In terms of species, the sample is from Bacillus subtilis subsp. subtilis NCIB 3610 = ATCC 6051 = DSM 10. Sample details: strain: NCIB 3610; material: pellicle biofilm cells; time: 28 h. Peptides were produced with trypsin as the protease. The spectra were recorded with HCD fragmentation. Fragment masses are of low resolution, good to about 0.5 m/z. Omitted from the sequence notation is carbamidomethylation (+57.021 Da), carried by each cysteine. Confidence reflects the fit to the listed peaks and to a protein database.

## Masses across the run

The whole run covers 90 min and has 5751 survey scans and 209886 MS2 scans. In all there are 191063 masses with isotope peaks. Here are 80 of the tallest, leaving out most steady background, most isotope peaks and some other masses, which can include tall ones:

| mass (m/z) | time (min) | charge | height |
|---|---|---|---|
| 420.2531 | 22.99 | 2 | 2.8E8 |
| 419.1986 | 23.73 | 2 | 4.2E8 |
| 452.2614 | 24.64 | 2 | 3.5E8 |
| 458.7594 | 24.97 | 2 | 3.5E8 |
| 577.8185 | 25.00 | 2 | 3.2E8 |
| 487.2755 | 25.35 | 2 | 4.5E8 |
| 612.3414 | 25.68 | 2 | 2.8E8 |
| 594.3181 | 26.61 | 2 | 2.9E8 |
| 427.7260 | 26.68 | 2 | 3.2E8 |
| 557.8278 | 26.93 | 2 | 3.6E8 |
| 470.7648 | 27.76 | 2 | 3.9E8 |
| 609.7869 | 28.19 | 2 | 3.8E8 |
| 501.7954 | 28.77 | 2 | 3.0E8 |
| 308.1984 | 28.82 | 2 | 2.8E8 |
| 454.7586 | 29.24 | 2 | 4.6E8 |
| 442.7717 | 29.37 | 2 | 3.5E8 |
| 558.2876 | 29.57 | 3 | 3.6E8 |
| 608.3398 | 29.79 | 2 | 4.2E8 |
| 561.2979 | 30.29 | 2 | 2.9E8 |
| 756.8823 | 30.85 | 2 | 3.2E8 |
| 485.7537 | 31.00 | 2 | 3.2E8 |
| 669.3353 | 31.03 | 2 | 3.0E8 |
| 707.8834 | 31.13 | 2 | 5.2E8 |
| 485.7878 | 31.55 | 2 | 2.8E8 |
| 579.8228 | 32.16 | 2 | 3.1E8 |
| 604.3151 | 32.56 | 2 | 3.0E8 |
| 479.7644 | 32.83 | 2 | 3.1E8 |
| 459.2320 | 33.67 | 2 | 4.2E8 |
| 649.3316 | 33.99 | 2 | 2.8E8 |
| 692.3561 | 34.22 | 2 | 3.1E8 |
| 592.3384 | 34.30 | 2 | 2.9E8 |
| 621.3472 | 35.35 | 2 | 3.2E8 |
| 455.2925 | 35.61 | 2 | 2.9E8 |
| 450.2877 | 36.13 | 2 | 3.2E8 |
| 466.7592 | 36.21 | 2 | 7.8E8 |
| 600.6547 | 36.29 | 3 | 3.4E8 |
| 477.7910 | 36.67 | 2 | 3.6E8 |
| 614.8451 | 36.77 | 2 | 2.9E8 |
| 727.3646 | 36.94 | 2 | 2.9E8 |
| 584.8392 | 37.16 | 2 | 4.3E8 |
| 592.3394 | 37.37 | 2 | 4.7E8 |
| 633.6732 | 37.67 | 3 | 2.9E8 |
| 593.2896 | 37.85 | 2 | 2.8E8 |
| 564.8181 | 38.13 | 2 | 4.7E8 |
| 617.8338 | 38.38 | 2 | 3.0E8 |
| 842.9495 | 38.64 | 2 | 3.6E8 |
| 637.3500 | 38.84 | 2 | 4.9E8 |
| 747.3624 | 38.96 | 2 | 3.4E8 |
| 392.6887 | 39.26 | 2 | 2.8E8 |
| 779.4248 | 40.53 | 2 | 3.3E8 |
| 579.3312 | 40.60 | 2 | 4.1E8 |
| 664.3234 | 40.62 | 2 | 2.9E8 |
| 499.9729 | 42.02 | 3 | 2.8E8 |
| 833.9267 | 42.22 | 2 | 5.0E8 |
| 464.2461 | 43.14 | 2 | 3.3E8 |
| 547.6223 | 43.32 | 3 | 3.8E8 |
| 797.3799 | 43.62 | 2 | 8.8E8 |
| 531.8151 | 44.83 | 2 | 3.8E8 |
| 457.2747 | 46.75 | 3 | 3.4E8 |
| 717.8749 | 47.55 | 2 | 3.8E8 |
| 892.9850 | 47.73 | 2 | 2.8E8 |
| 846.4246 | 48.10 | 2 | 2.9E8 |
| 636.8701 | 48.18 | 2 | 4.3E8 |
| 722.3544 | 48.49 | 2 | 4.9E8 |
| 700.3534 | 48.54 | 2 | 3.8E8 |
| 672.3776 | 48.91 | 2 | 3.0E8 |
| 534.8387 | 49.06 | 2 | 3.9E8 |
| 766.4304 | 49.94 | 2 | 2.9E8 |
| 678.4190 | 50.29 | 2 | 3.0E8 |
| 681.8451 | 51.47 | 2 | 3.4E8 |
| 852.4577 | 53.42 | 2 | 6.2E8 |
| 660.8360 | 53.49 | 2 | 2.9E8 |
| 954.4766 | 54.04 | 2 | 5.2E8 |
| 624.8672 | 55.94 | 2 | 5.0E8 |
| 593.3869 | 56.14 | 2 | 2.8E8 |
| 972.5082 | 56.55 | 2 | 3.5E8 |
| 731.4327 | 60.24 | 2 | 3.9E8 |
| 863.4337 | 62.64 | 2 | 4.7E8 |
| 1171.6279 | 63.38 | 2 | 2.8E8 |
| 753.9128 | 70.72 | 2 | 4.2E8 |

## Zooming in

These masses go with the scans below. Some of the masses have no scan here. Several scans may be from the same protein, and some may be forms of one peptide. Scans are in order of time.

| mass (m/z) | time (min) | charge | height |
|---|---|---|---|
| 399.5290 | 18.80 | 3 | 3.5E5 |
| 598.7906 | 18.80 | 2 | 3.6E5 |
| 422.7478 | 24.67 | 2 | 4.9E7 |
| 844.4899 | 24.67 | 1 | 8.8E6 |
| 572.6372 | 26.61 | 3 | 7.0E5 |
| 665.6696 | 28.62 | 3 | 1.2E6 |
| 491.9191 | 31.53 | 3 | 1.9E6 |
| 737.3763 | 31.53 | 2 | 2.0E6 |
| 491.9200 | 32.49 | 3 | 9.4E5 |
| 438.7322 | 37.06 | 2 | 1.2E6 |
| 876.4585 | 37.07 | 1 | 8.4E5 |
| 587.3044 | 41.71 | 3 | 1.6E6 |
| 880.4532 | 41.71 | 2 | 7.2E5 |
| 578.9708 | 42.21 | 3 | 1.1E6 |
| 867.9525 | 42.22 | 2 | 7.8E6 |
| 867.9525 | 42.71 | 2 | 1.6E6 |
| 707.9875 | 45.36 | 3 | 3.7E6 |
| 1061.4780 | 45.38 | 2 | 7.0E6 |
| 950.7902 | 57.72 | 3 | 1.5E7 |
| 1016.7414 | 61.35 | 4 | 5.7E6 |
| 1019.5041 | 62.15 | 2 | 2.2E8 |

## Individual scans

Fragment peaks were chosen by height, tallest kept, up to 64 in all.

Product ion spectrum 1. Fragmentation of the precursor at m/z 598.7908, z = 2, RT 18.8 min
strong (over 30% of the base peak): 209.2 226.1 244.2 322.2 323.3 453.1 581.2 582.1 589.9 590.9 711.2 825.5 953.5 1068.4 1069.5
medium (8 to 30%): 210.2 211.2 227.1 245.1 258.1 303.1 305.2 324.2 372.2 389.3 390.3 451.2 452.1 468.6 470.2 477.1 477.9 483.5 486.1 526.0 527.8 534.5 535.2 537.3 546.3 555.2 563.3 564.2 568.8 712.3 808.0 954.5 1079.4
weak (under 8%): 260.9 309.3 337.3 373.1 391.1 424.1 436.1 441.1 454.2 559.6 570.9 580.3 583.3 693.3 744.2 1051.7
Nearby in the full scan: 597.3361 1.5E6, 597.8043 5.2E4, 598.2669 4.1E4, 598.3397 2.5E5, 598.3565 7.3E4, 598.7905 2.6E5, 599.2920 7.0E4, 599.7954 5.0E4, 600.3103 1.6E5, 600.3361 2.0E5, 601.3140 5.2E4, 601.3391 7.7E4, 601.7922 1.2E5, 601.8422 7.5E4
Explained peaks: 226.1 (b2-H2O), 244.2 (b2), 305.2 (y2-NH3), 322.2 (y2), 372.2 (b3), 373.1 (b3 13C), 436.1 (y3-NH3), 453.1 (y3), 454.2 (y3 13C), 486.1 (b4), 589.9 (precursor-H2O++), 693.3 (y5-H2O), 711.2 (y5), 712.3 (y5 13C), 744.2 (b6), 825.5 (y6), 953.5 (y7), 954.5 (y7 13C), 1068.4 (y8), 1069.5 (y8 13C)
Likeliest peptide: KDKNEEMFR, 0.99
Source protein: Leucine dehydrogenase (yqiT, P54531)

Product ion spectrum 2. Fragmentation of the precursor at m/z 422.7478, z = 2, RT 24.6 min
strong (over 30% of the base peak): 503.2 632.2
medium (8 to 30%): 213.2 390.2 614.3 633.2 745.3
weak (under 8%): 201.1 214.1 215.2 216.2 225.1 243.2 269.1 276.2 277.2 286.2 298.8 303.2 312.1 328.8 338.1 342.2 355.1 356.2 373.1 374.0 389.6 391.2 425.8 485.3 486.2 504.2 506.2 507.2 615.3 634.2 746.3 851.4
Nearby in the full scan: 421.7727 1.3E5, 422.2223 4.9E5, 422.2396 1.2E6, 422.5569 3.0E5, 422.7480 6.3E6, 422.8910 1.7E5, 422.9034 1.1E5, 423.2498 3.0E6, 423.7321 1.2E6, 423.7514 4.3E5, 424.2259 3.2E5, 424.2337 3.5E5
Explained peaks: 213.2 (b2), 243.2 (y4-H2O++), 286.2 (y2-NH3), 303.2 (y2), 342.2 (b3), 390.2 (y3), 391.2 (y3 13C), 503.2 (y4), 504.2 (y4 13C), 614.3 (y5-H2O), 632.2 (y5), 633.2 (y5 13C), 745.3 (y6), 746.3 (y6 13C)
Likeliest peptide: VLEISQR, 0.99
Source protein: Leucine dehydrogenase (yqiT, P54531)

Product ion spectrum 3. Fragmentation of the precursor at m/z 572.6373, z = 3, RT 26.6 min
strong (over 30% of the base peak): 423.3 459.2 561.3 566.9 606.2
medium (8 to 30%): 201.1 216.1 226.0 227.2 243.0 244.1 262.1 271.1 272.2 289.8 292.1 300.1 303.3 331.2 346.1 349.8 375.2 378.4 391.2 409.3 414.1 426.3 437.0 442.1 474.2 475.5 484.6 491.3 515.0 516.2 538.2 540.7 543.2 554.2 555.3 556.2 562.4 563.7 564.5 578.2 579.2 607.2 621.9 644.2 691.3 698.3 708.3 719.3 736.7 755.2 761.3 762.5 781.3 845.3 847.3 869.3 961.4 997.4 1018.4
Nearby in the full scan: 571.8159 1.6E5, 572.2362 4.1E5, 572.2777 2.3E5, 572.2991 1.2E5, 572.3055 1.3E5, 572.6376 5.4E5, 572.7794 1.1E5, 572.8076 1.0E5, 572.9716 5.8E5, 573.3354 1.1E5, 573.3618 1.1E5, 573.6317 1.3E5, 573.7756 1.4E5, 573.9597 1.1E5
Explained peaks: 216.1 (a2), 226.0 (b2-H2O), 244.1 (b2), 262.1 (y2), 331.2 (b3), 375.2 (y3), 378.4 (y7++), 459.2 (b4), 474.2 (y4), 543.2 (y5-H2O), 561.3 (y5), 562.4 (y5 13C), 566.9 (precursor-H2O+++), 578.2 (b10++ or a5), 606.2 (b5), 607.2 (b5 13C), 621.9 (b11++), 691.3 (a6), 698.3 (y6), 736.7 (y13++), 847.3 (b7), 869.3 (y8), 961.4 (b8), 997.4 (y9), 1018.4 (b9)
Likeliest peptide: SRSQFLQNGHSVLSR, 0.99
Source protein: Leucine dehydrogenase (yqiT, P54531)

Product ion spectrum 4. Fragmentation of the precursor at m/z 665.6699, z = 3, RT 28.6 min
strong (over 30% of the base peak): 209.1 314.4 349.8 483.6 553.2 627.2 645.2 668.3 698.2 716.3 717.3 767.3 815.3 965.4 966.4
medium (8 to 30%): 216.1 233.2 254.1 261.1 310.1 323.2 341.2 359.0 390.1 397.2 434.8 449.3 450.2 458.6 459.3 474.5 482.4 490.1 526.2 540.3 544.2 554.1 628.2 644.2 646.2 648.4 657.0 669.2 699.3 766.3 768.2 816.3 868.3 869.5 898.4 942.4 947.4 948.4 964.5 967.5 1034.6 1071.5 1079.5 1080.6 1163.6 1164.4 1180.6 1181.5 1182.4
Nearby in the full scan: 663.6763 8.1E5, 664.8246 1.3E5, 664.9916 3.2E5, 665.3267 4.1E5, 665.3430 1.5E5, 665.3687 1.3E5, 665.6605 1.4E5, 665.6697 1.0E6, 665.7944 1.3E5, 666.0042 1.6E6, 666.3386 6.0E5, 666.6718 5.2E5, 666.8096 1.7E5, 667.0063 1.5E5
Explained peaks: no assignments
Likeliest peptide: not identified

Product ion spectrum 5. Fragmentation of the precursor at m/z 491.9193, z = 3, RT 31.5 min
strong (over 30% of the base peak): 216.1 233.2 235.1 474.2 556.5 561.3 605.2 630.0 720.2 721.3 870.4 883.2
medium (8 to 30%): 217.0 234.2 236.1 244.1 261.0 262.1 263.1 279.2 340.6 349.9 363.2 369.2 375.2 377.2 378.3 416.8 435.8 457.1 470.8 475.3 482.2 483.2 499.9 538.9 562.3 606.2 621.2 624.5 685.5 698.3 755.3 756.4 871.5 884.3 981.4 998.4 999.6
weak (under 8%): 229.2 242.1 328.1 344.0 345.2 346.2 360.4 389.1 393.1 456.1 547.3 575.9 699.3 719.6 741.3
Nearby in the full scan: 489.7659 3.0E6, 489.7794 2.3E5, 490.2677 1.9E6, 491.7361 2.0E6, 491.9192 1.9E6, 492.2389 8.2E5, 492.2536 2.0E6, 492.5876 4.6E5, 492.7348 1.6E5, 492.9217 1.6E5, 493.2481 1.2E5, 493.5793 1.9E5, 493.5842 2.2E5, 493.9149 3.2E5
Compared with scan 3, the neutral mass is about 242.15 Da lighter. The peaks in common include that scan's y2, y3, y4, y5, y6 and y7++. Moved by the same mass: that scan's y9 to 755.3 (y7 here).
Explained peaks: 216.1 (b2), 262.1 (y2), 340.6 (y6-H2O++), 345.2 (b3-H2O), 349.9 (y6++), 363.2 (b3), 369.2 (y7-H2O++), 375.2 (y3), 378.3 (y7++), 389.1 (b7++), 435.8 (y8++), 457.1 (b8++), 474.2 (y4), 475.3 (y4 13C), 499.9 (y9++), 547.3 (y10-H2O++), 556.5 (y10++), 561.3 (y5), 562.3 (y5 13C), 630.0 (y11++), 698.3 (y6), 699.3 (y6 13C), 755.3 (y7), 756.4 (y7 13C), 870.4 (y8), 871.5 (y8 13C), 981.4 (y9-NH3), 998.4 (y9), 999.6 (y9 13C)
Likeliest peptide: SQFLQN(deam)GHSVLSR, 0.98
Source protein: Leucine dehydrogenase (yqiT, P54531)

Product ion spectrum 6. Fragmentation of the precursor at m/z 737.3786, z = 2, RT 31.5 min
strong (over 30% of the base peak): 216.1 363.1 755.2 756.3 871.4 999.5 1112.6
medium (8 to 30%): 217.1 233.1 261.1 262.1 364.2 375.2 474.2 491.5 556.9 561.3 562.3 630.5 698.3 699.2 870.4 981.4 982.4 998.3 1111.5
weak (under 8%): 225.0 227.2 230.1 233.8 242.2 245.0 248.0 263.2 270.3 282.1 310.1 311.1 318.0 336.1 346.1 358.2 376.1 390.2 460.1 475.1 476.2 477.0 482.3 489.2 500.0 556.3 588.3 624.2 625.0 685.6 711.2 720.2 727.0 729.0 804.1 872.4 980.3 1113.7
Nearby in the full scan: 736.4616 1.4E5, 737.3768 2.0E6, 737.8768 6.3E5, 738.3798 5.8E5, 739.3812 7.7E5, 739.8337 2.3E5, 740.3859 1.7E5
Same neutral mass as scan 5, at another charge and at about the same time. Shared peaks include scan 5's y3, y4, y5, y6, y7, y8, y9 and y10++.
Explained peaks: 216.1 (b2), 245.0 (y2-NH3), 262.1 (y2), 346.1 (b3-NH3), 358.2 (y3-NH3), 363.1 (b3), 364.2 (b3 13C), 375.2 (y3), 474.2 (y4), 476.2 (b4), 556.3 (y10++), 561.3 (y5), 698.3 (y6), 755.2 (y7), 870.4 (y8), 980.3 (y9-H2O), 981.4 (y9-NH3), 982.4 (b9-H2O), 998.3 (y9), 1111.5 (y10)
Likeliest peptide: SQFLQN(deam)GHSVLSR, 0.90
Source protein: Leucine dehydrogenase (yqiT, P54531)

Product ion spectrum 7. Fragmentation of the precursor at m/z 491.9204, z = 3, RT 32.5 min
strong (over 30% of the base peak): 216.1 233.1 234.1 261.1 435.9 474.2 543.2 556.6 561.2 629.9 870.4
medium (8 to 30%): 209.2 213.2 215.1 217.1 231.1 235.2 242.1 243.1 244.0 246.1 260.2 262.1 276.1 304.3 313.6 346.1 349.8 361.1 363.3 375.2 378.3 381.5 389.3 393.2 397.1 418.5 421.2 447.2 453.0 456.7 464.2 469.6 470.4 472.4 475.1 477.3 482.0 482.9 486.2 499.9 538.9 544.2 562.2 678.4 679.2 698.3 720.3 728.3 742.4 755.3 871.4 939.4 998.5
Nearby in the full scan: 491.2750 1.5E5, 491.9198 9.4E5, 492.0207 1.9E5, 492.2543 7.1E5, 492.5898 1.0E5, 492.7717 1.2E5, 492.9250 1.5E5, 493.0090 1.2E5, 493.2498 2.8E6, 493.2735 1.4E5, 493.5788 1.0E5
The same neutral mass as scan 6, at another charge. Recurring here: that scan's y3, y4, y5, y6, y7, y8, y9 and y10++.
Explained peaks: 216.1 (b2), 244.0 (y2-H2O), 346.1 (b3-NH3), 349.8 (y6++), 363.3 (b3), 375.2 (y3), 378.3 (y7++), 435.9 (y8++), 474.2 (y4), 475.1 (y4 13C), 486.2 (precursor-H2O+++), 499.9 (y9++), 556.6 (y10++), 561.2 (y5), 562.2 (y5 13C), 629.9 (y11++), 698.3 (y6), 755.3 (y7), 870.4 (y8), 871.4 (y8 13C), 998.5 (y9)
Likeliest peptide: SQFLQN(deam)GHSVLSR, 0.90
Source protein: Leucine dehydrogenase (yqiT, P54531)

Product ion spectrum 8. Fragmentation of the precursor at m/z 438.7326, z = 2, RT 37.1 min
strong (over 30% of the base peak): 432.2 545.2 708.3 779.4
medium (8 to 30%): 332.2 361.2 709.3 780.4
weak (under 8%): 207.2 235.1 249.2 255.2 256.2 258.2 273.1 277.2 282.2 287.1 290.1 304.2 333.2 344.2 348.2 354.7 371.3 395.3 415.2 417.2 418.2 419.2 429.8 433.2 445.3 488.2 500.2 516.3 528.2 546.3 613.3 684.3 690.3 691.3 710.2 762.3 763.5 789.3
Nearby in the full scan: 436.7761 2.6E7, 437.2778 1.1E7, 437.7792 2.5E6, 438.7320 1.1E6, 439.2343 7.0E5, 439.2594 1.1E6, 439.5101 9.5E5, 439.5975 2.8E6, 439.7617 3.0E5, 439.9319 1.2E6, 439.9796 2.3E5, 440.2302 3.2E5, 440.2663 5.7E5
Explained peaks: 290.1 (y2), 332.2 (b3), 344.2 (y3-NH3), 361.2 (y3), 415.2 (y4-NH3), 417.2 (a4), 432.2 (y4), 433.2 (y4 13C), 445.3 (b4), 545.2 (y5), 546.3 (y5 13C), 691.3 (y6-NH3), 708.3 (y6), 709.3 (y6 13C), 779.4 (y7), 780.4 (y7 13C)
Likeliest peptide: PAYLAADR, 0.99
Source protein: Leucine dehydrogenase (yqiT, P54531)

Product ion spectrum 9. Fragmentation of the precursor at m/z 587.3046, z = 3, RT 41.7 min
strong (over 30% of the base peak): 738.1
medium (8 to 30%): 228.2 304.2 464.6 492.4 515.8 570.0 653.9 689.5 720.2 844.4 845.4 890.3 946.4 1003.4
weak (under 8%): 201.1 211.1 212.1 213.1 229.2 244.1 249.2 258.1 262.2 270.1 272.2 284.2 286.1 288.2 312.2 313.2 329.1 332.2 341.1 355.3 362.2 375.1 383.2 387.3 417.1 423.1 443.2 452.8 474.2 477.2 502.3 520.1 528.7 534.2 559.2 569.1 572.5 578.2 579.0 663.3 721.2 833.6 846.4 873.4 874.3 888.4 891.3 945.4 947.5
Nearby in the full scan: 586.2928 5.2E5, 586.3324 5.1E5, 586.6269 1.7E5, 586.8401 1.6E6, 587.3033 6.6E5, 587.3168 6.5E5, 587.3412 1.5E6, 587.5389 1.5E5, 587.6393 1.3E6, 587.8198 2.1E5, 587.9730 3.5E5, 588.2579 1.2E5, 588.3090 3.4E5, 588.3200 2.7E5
Explained peaks: 258.1 (a3), 304.2 (y2), 383.2 (b4), 492.4 (y13+++), 515.8 (y9++), 653.9 (y11++), 689.5 (y12++), 720.2 (b14-H2O++ or b14-NH3++), 738.1 (y13++), 888.4 (y7)
Likeliest peptide: DGIPAYLAADRLAEER, 0.99
Source protein: Leucine dehydrogenase (yqiT, P54531)

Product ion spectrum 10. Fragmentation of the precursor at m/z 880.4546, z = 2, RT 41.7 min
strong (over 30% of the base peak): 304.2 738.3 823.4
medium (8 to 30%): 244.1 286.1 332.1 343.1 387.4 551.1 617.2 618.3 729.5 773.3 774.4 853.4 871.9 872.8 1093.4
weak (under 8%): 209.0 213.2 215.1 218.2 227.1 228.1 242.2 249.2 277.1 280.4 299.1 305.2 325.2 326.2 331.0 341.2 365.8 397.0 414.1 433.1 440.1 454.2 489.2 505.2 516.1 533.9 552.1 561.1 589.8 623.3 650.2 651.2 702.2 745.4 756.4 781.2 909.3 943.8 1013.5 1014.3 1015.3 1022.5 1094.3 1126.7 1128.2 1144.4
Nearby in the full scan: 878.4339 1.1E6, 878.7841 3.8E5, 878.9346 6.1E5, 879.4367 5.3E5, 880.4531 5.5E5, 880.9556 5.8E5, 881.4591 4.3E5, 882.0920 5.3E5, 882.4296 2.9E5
Explained peaks: 286.1 (b3), 304.2 (y2), 433.1 (y3), 454.2 (b5), 617.2 (b6 or y5), 738.3 (y13++), 773.3 (y6), 823.4 (y15++), 1013.5 (y9-NH3)
Likeliest peptide: DGIPAYLAADRLAEER, 0.99
Source protein: Leucine dehydrogenase (yqiT, P54531)

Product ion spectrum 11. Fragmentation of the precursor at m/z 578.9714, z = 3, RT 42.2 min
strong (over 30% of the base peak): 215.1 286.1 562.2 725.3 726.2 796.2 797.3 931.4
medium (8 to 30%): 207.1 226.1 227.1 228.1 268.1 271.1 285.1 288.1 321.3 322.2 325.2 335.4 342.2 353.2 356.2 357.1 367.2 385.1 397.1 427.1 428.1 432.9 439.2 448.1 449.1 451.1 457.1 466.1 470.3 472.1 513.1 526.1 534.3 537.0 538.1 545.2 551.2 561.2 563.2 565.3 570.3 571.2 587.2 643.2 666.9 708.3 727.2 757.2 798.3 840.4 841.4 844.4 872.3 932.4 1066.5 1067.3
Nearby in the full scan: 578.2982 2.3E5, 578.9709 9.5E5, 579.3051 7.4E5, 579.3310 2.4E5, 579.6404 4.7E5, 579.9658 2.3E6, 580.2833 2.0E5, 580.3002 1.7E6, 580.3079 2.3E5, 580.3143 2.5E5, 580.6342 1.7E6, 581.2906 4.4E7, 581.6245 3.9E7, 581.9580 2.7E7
Explained peaks: 215.1 (b2), 268.1 (b3-H2O), 286.1 (b3), 385.1 (b4), 448.1 (y3), 470.3 (b10++), 545.2 (y4-NH3), 562.2 (y4), 563.2 (y4 13C), 570.3 (b6), 587.2 (b12++), 708.3 (b8-H2O or y5-NH3), 725.3 (y5), 726.2 (y5 13C), 796.2 (y6), 840.4 (b9), 1066.5 (y9), 1067.3 (y9 13C)
Likeliest peptide: TIAVQGVGNVAYNLCR, 0.99
Source protein: Leucine dehydrogenase (yqiT, P54531)

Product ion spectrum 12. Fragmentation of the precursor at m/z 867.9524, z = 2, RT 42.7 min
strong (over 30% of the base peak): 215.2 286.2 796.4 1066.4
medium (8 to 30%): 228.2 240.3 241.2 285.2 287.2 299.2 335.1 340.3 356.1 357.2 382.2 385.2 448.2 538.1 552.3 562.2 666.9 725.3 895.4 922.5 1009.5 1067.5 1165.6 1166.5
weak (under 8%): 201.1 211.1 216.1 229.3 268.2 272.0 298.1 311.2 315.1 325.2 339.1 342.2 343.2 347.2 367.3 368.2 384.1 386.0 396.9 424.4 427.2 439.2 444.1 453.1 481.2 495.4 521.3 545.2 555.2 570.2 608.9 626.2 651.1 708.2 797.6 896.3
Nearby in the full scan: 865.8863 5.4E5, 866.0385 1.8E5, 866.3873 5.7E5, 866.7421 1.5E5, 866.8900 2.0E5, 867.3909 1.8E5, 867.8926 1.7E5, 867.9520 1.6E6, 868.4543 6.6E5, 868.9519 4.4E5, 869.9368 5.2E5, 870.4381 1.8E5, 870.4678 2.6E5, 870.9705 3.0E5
Same neutral mass as scan 11, at another charge. Recurring here: scan 11's b3, b4, b6, y3, y4, y5, y6 and y9.
Explained peaks: 215.2 (b2), 268.2 (b3-H2O), 286.2 (b3), 335.1 (y2), 357.2 (a4), 367.3 (b4-H2O), 385.2 (b4), 386.0 (b4 13C), 448.2 (y3), 495.4 (b5-H2O), 545.2 (y4-NH3), 552.3 (b6-H2O), 562.2 (y4), 570.2 (b6), 725.3 (y5), 796.4 (y6), 797.6 (y6 13C), 895.4 (y7), 896.3 (y7 13C), 922.5 (b10-NH3), 1009.5 (y8), 1066.4 (y9), 1067.5 (y9 13C), 1165.6 (y10), 1166.5 (y10 13C)
Likeliest peptide: TIAVQGVGNVAYNLCR, 0.99
Source protein: Leucine dehydrogenase (yqiT, P54531)

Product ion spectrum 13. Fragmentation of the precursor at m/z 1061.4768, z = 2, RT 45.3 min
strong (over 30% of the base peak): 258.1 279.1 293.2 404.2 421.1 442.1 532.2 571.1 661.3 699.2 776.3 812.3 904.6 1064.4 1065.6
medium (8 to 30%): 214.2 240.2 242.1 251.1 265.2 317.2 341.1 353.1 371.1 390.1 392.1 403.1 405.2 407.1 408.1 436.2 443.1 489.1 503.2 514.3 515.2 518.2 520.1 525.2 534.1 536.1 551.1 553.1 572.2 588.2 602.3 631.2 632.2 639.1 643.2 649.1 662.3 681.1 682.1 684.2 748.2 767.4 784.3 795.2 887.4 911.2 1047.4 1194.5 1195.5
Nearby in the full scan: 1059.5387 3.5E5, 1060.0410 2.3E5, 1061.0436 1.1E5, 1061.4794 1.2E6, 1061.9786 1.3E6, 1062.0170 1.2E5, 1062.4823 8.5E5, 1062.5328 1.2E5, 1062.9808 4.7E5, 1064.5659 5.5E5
Explained peaks: 242.1 (y2-H2O), 251.1 (a2), 279.1 (b2), 317.2 (y3), 404.2 (y4), 405.2 (y4 13C), 442.1 (b3), 443.1 (b3 13C), 515.2 (y5-NH3), 532.2 (y5), 553.1 (b4-H2O), 571.1 (b4), 572.2 (b4 13C), 661.3 (y6), 662.3 (y6 13C), 699.2 (b5), 776.3 (y7), 784.3 (a6), 795.2 (b6-NH3), 812.3 (b6), 887.4 (y8-NH3), 904.6 (y8), 911.2 (b7), 1047.4 (y9-NH3), 1064.4 (y9), 1065.6 (y9 13C)
Likeliest peptide: YDYEQLVFCQDEQSGLK, 0.99
Source protein: Leucine dehydrogenase (yqiT, P54531)

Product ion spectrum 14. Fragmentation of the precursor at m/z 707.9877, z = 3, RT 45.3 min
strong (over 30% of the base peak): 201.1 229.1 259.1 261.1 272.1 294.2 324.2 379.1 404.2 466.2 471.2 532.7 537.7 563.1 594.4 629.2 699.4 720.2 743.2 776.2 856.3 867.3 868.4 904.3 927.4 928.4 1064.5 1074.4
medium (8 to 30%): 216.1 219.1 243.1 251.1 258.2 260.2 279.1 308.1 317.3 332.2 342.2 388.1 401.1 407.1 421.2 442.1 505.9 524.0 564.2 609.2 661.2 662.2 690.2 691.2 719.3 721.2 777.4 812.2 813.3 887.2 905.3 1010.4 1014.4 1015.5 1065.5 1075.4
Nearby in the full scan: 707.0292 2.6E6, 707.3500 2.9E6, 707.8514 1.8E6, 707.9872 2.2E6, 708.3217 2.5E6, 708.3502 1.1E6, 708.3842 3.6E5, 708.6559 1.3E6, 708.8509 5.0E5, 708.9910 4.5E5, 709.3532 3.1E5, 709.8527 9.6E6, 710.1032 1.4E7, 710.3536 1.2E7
The same neutral mass as scan 13, at another charge and at about the same time. The peaks in common include that scan's b5, b6, y3, y4, y6, y7, y8 and y9.
Explained peaks: 243.1 (y2-NH3), 251.1 (a2), 279.1 (b2), 317.3 (y3), 404.2 (y4), 442.1 (b3), 532.7 (y9++), 661.2 (y6), 699.4 (b5), 776.2 (y7), 777.4 (y7 13C), 812.2 (b6), 904.3 (y8), 905.3 (y8 13C), 1064.5 (y9), 1065.5 (y9 13C)
Likeliest peptide: YDYEQLVFCQDEQSGLK, 0.99
Source protein: Leucine dehydrogenase (yqiT, P54531)

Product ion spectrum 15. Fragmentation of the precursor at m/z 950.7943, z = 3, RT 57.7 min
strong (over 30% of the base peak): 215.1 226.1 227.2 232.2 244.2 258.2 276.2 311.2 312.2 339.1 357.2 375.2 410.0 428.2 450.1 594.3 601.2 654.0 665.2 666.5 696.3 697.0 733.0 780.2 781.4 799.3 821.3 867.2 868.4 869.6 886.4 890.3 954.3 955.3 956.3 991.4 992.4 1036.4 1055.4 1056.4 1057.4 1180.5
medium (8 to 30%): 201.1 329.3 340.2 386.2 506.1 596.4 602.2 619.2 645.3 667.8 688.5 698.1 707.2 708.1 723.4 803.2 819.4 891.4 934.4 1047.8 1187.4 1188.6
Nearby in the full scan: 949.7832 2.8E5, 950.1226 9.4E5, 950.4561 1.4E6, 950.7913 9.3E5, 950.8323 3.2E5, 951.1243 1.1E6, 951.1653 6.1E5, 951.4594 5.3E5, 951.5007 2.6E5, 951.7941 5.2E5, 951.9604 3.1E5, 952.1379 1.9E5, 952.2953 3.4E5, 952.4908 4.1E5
Explained peaks: no assignments
Likeliest peptide: no reliable match

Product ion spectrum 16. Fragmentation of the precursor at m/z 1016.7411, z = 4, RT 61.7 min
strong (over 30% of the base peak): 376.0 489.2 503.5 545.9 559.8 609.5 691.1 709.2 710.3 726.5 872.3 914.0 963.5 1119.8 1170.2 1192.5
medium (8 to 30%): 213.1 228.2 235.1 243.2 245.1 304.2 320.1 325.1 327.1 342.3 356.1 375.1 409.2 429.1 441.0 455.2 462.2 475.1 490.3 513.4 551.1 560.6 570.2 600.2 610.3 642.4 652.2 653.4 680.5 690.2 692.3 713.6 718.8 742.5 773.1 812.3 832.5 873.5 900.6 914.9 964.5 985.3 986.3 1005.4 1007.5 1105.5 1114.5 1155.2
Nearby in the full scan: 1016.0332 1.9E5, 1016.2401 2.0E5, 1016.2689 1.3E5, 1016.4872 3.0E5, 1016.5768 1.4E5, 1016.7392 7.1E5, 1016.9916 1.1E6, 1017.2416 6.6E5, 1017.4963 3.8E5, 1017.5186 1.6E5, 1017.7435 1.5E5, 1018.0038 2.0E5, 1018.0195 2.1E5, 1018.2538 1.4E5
Explained peaks: 245.1 (y4++), 304.2 (y2), 375.1 (y3), 409.2 (b7++), 489.2 (y4), 503.5 (b9++), 551.1 (b5), 559.8 (b10++), 609.5 (b11++), 652.2 (y5), 680.5 (b18+++), 691.1 (b12++), 709.2 (y6), 710.3 (y6 13C), 726.5 (b13++), 832.5 (b15++), 872.3 (y7), 914.0 (b16++), 963.5 (b17++), 985.3 (y8), 986.3 (y8 13C), 1005.4 (b9), 1114.5 (y9), 1192.5 (b33+++)
Likeliest peptide: HGDQIHEMGIVYAPDYVINAGGVINVADELYGYNAER picked at isotope +1, 0.90
Source protein: Leucine dehydrogenase (yqiT, P54531)

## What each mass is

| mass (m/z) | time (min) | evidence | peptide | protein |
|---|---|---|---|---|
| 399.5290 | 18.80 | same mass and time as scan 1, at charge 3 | KDKNEEMFR | yqiT |
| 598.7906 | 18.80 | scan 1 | KDKNEEMFR | yqiT |
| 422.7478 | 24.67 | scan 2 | VLEISQR | yqiT |
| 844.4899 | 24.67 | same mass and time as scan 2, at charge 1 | VLEISQR | yqiT |
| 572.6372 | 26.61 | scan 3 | SRSQFLQNGHSVLSR | yqiT |
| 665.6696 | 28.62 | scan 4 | no label | - |
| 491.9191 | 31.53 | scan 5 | SQFLQN(deam)GHSVLSR | yqiT |
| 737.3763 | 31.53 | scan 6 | SQFLQN(deam)GHSVLSR | yqiT |
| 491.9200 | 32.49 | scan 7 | SQFLQN(deam)GHSVLSR | yqiT |
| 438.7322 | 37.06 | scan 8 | PAYLAADR | yqiT |
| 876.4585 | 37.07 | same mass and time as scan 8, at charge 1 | PAYLAADR | yqiT |
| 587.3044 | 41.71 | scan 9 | DGIPAYLAADRLAEER | yqiT |
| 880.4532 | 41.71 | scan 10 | DGIPAYLAADRLAEER | yqiT |
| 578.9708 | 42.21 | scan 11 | TIAVQGVGNVAYNLCR | yqiT |
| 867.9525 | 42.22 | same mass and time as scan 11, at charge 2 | TIAVQGVGNVAYNLCR | yqiT |
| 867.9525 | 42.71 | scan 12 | TIAVQGVGNVAYNLCR | yqiT |
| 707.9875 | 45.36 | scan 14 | YDYEQLVFCQDEQSGLK | yqiT |
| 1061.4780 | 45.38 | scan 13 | YDYEQLVFCQDEQSGLK | yqiT |
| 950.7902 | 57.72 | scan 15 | no label | - |
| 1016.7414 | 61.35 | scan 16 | HGDQIHEMGIVYAPDYVINAGGVINVADELYGYNAER picked at isotope +1 | yqiT |
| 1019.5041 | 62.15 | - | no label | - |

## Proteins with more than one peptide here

- Scans 1, 2, 3, 5, 6, 7, 8, 9, 10, 11, 12, 13, 14 and 16: 9 peptides of Leucine dehydrogenase (yqiT, P54531). These scans cover residues 10-26, 89-97, 175-190, 269-305, 320-342 and 349-363 of its 364 residues.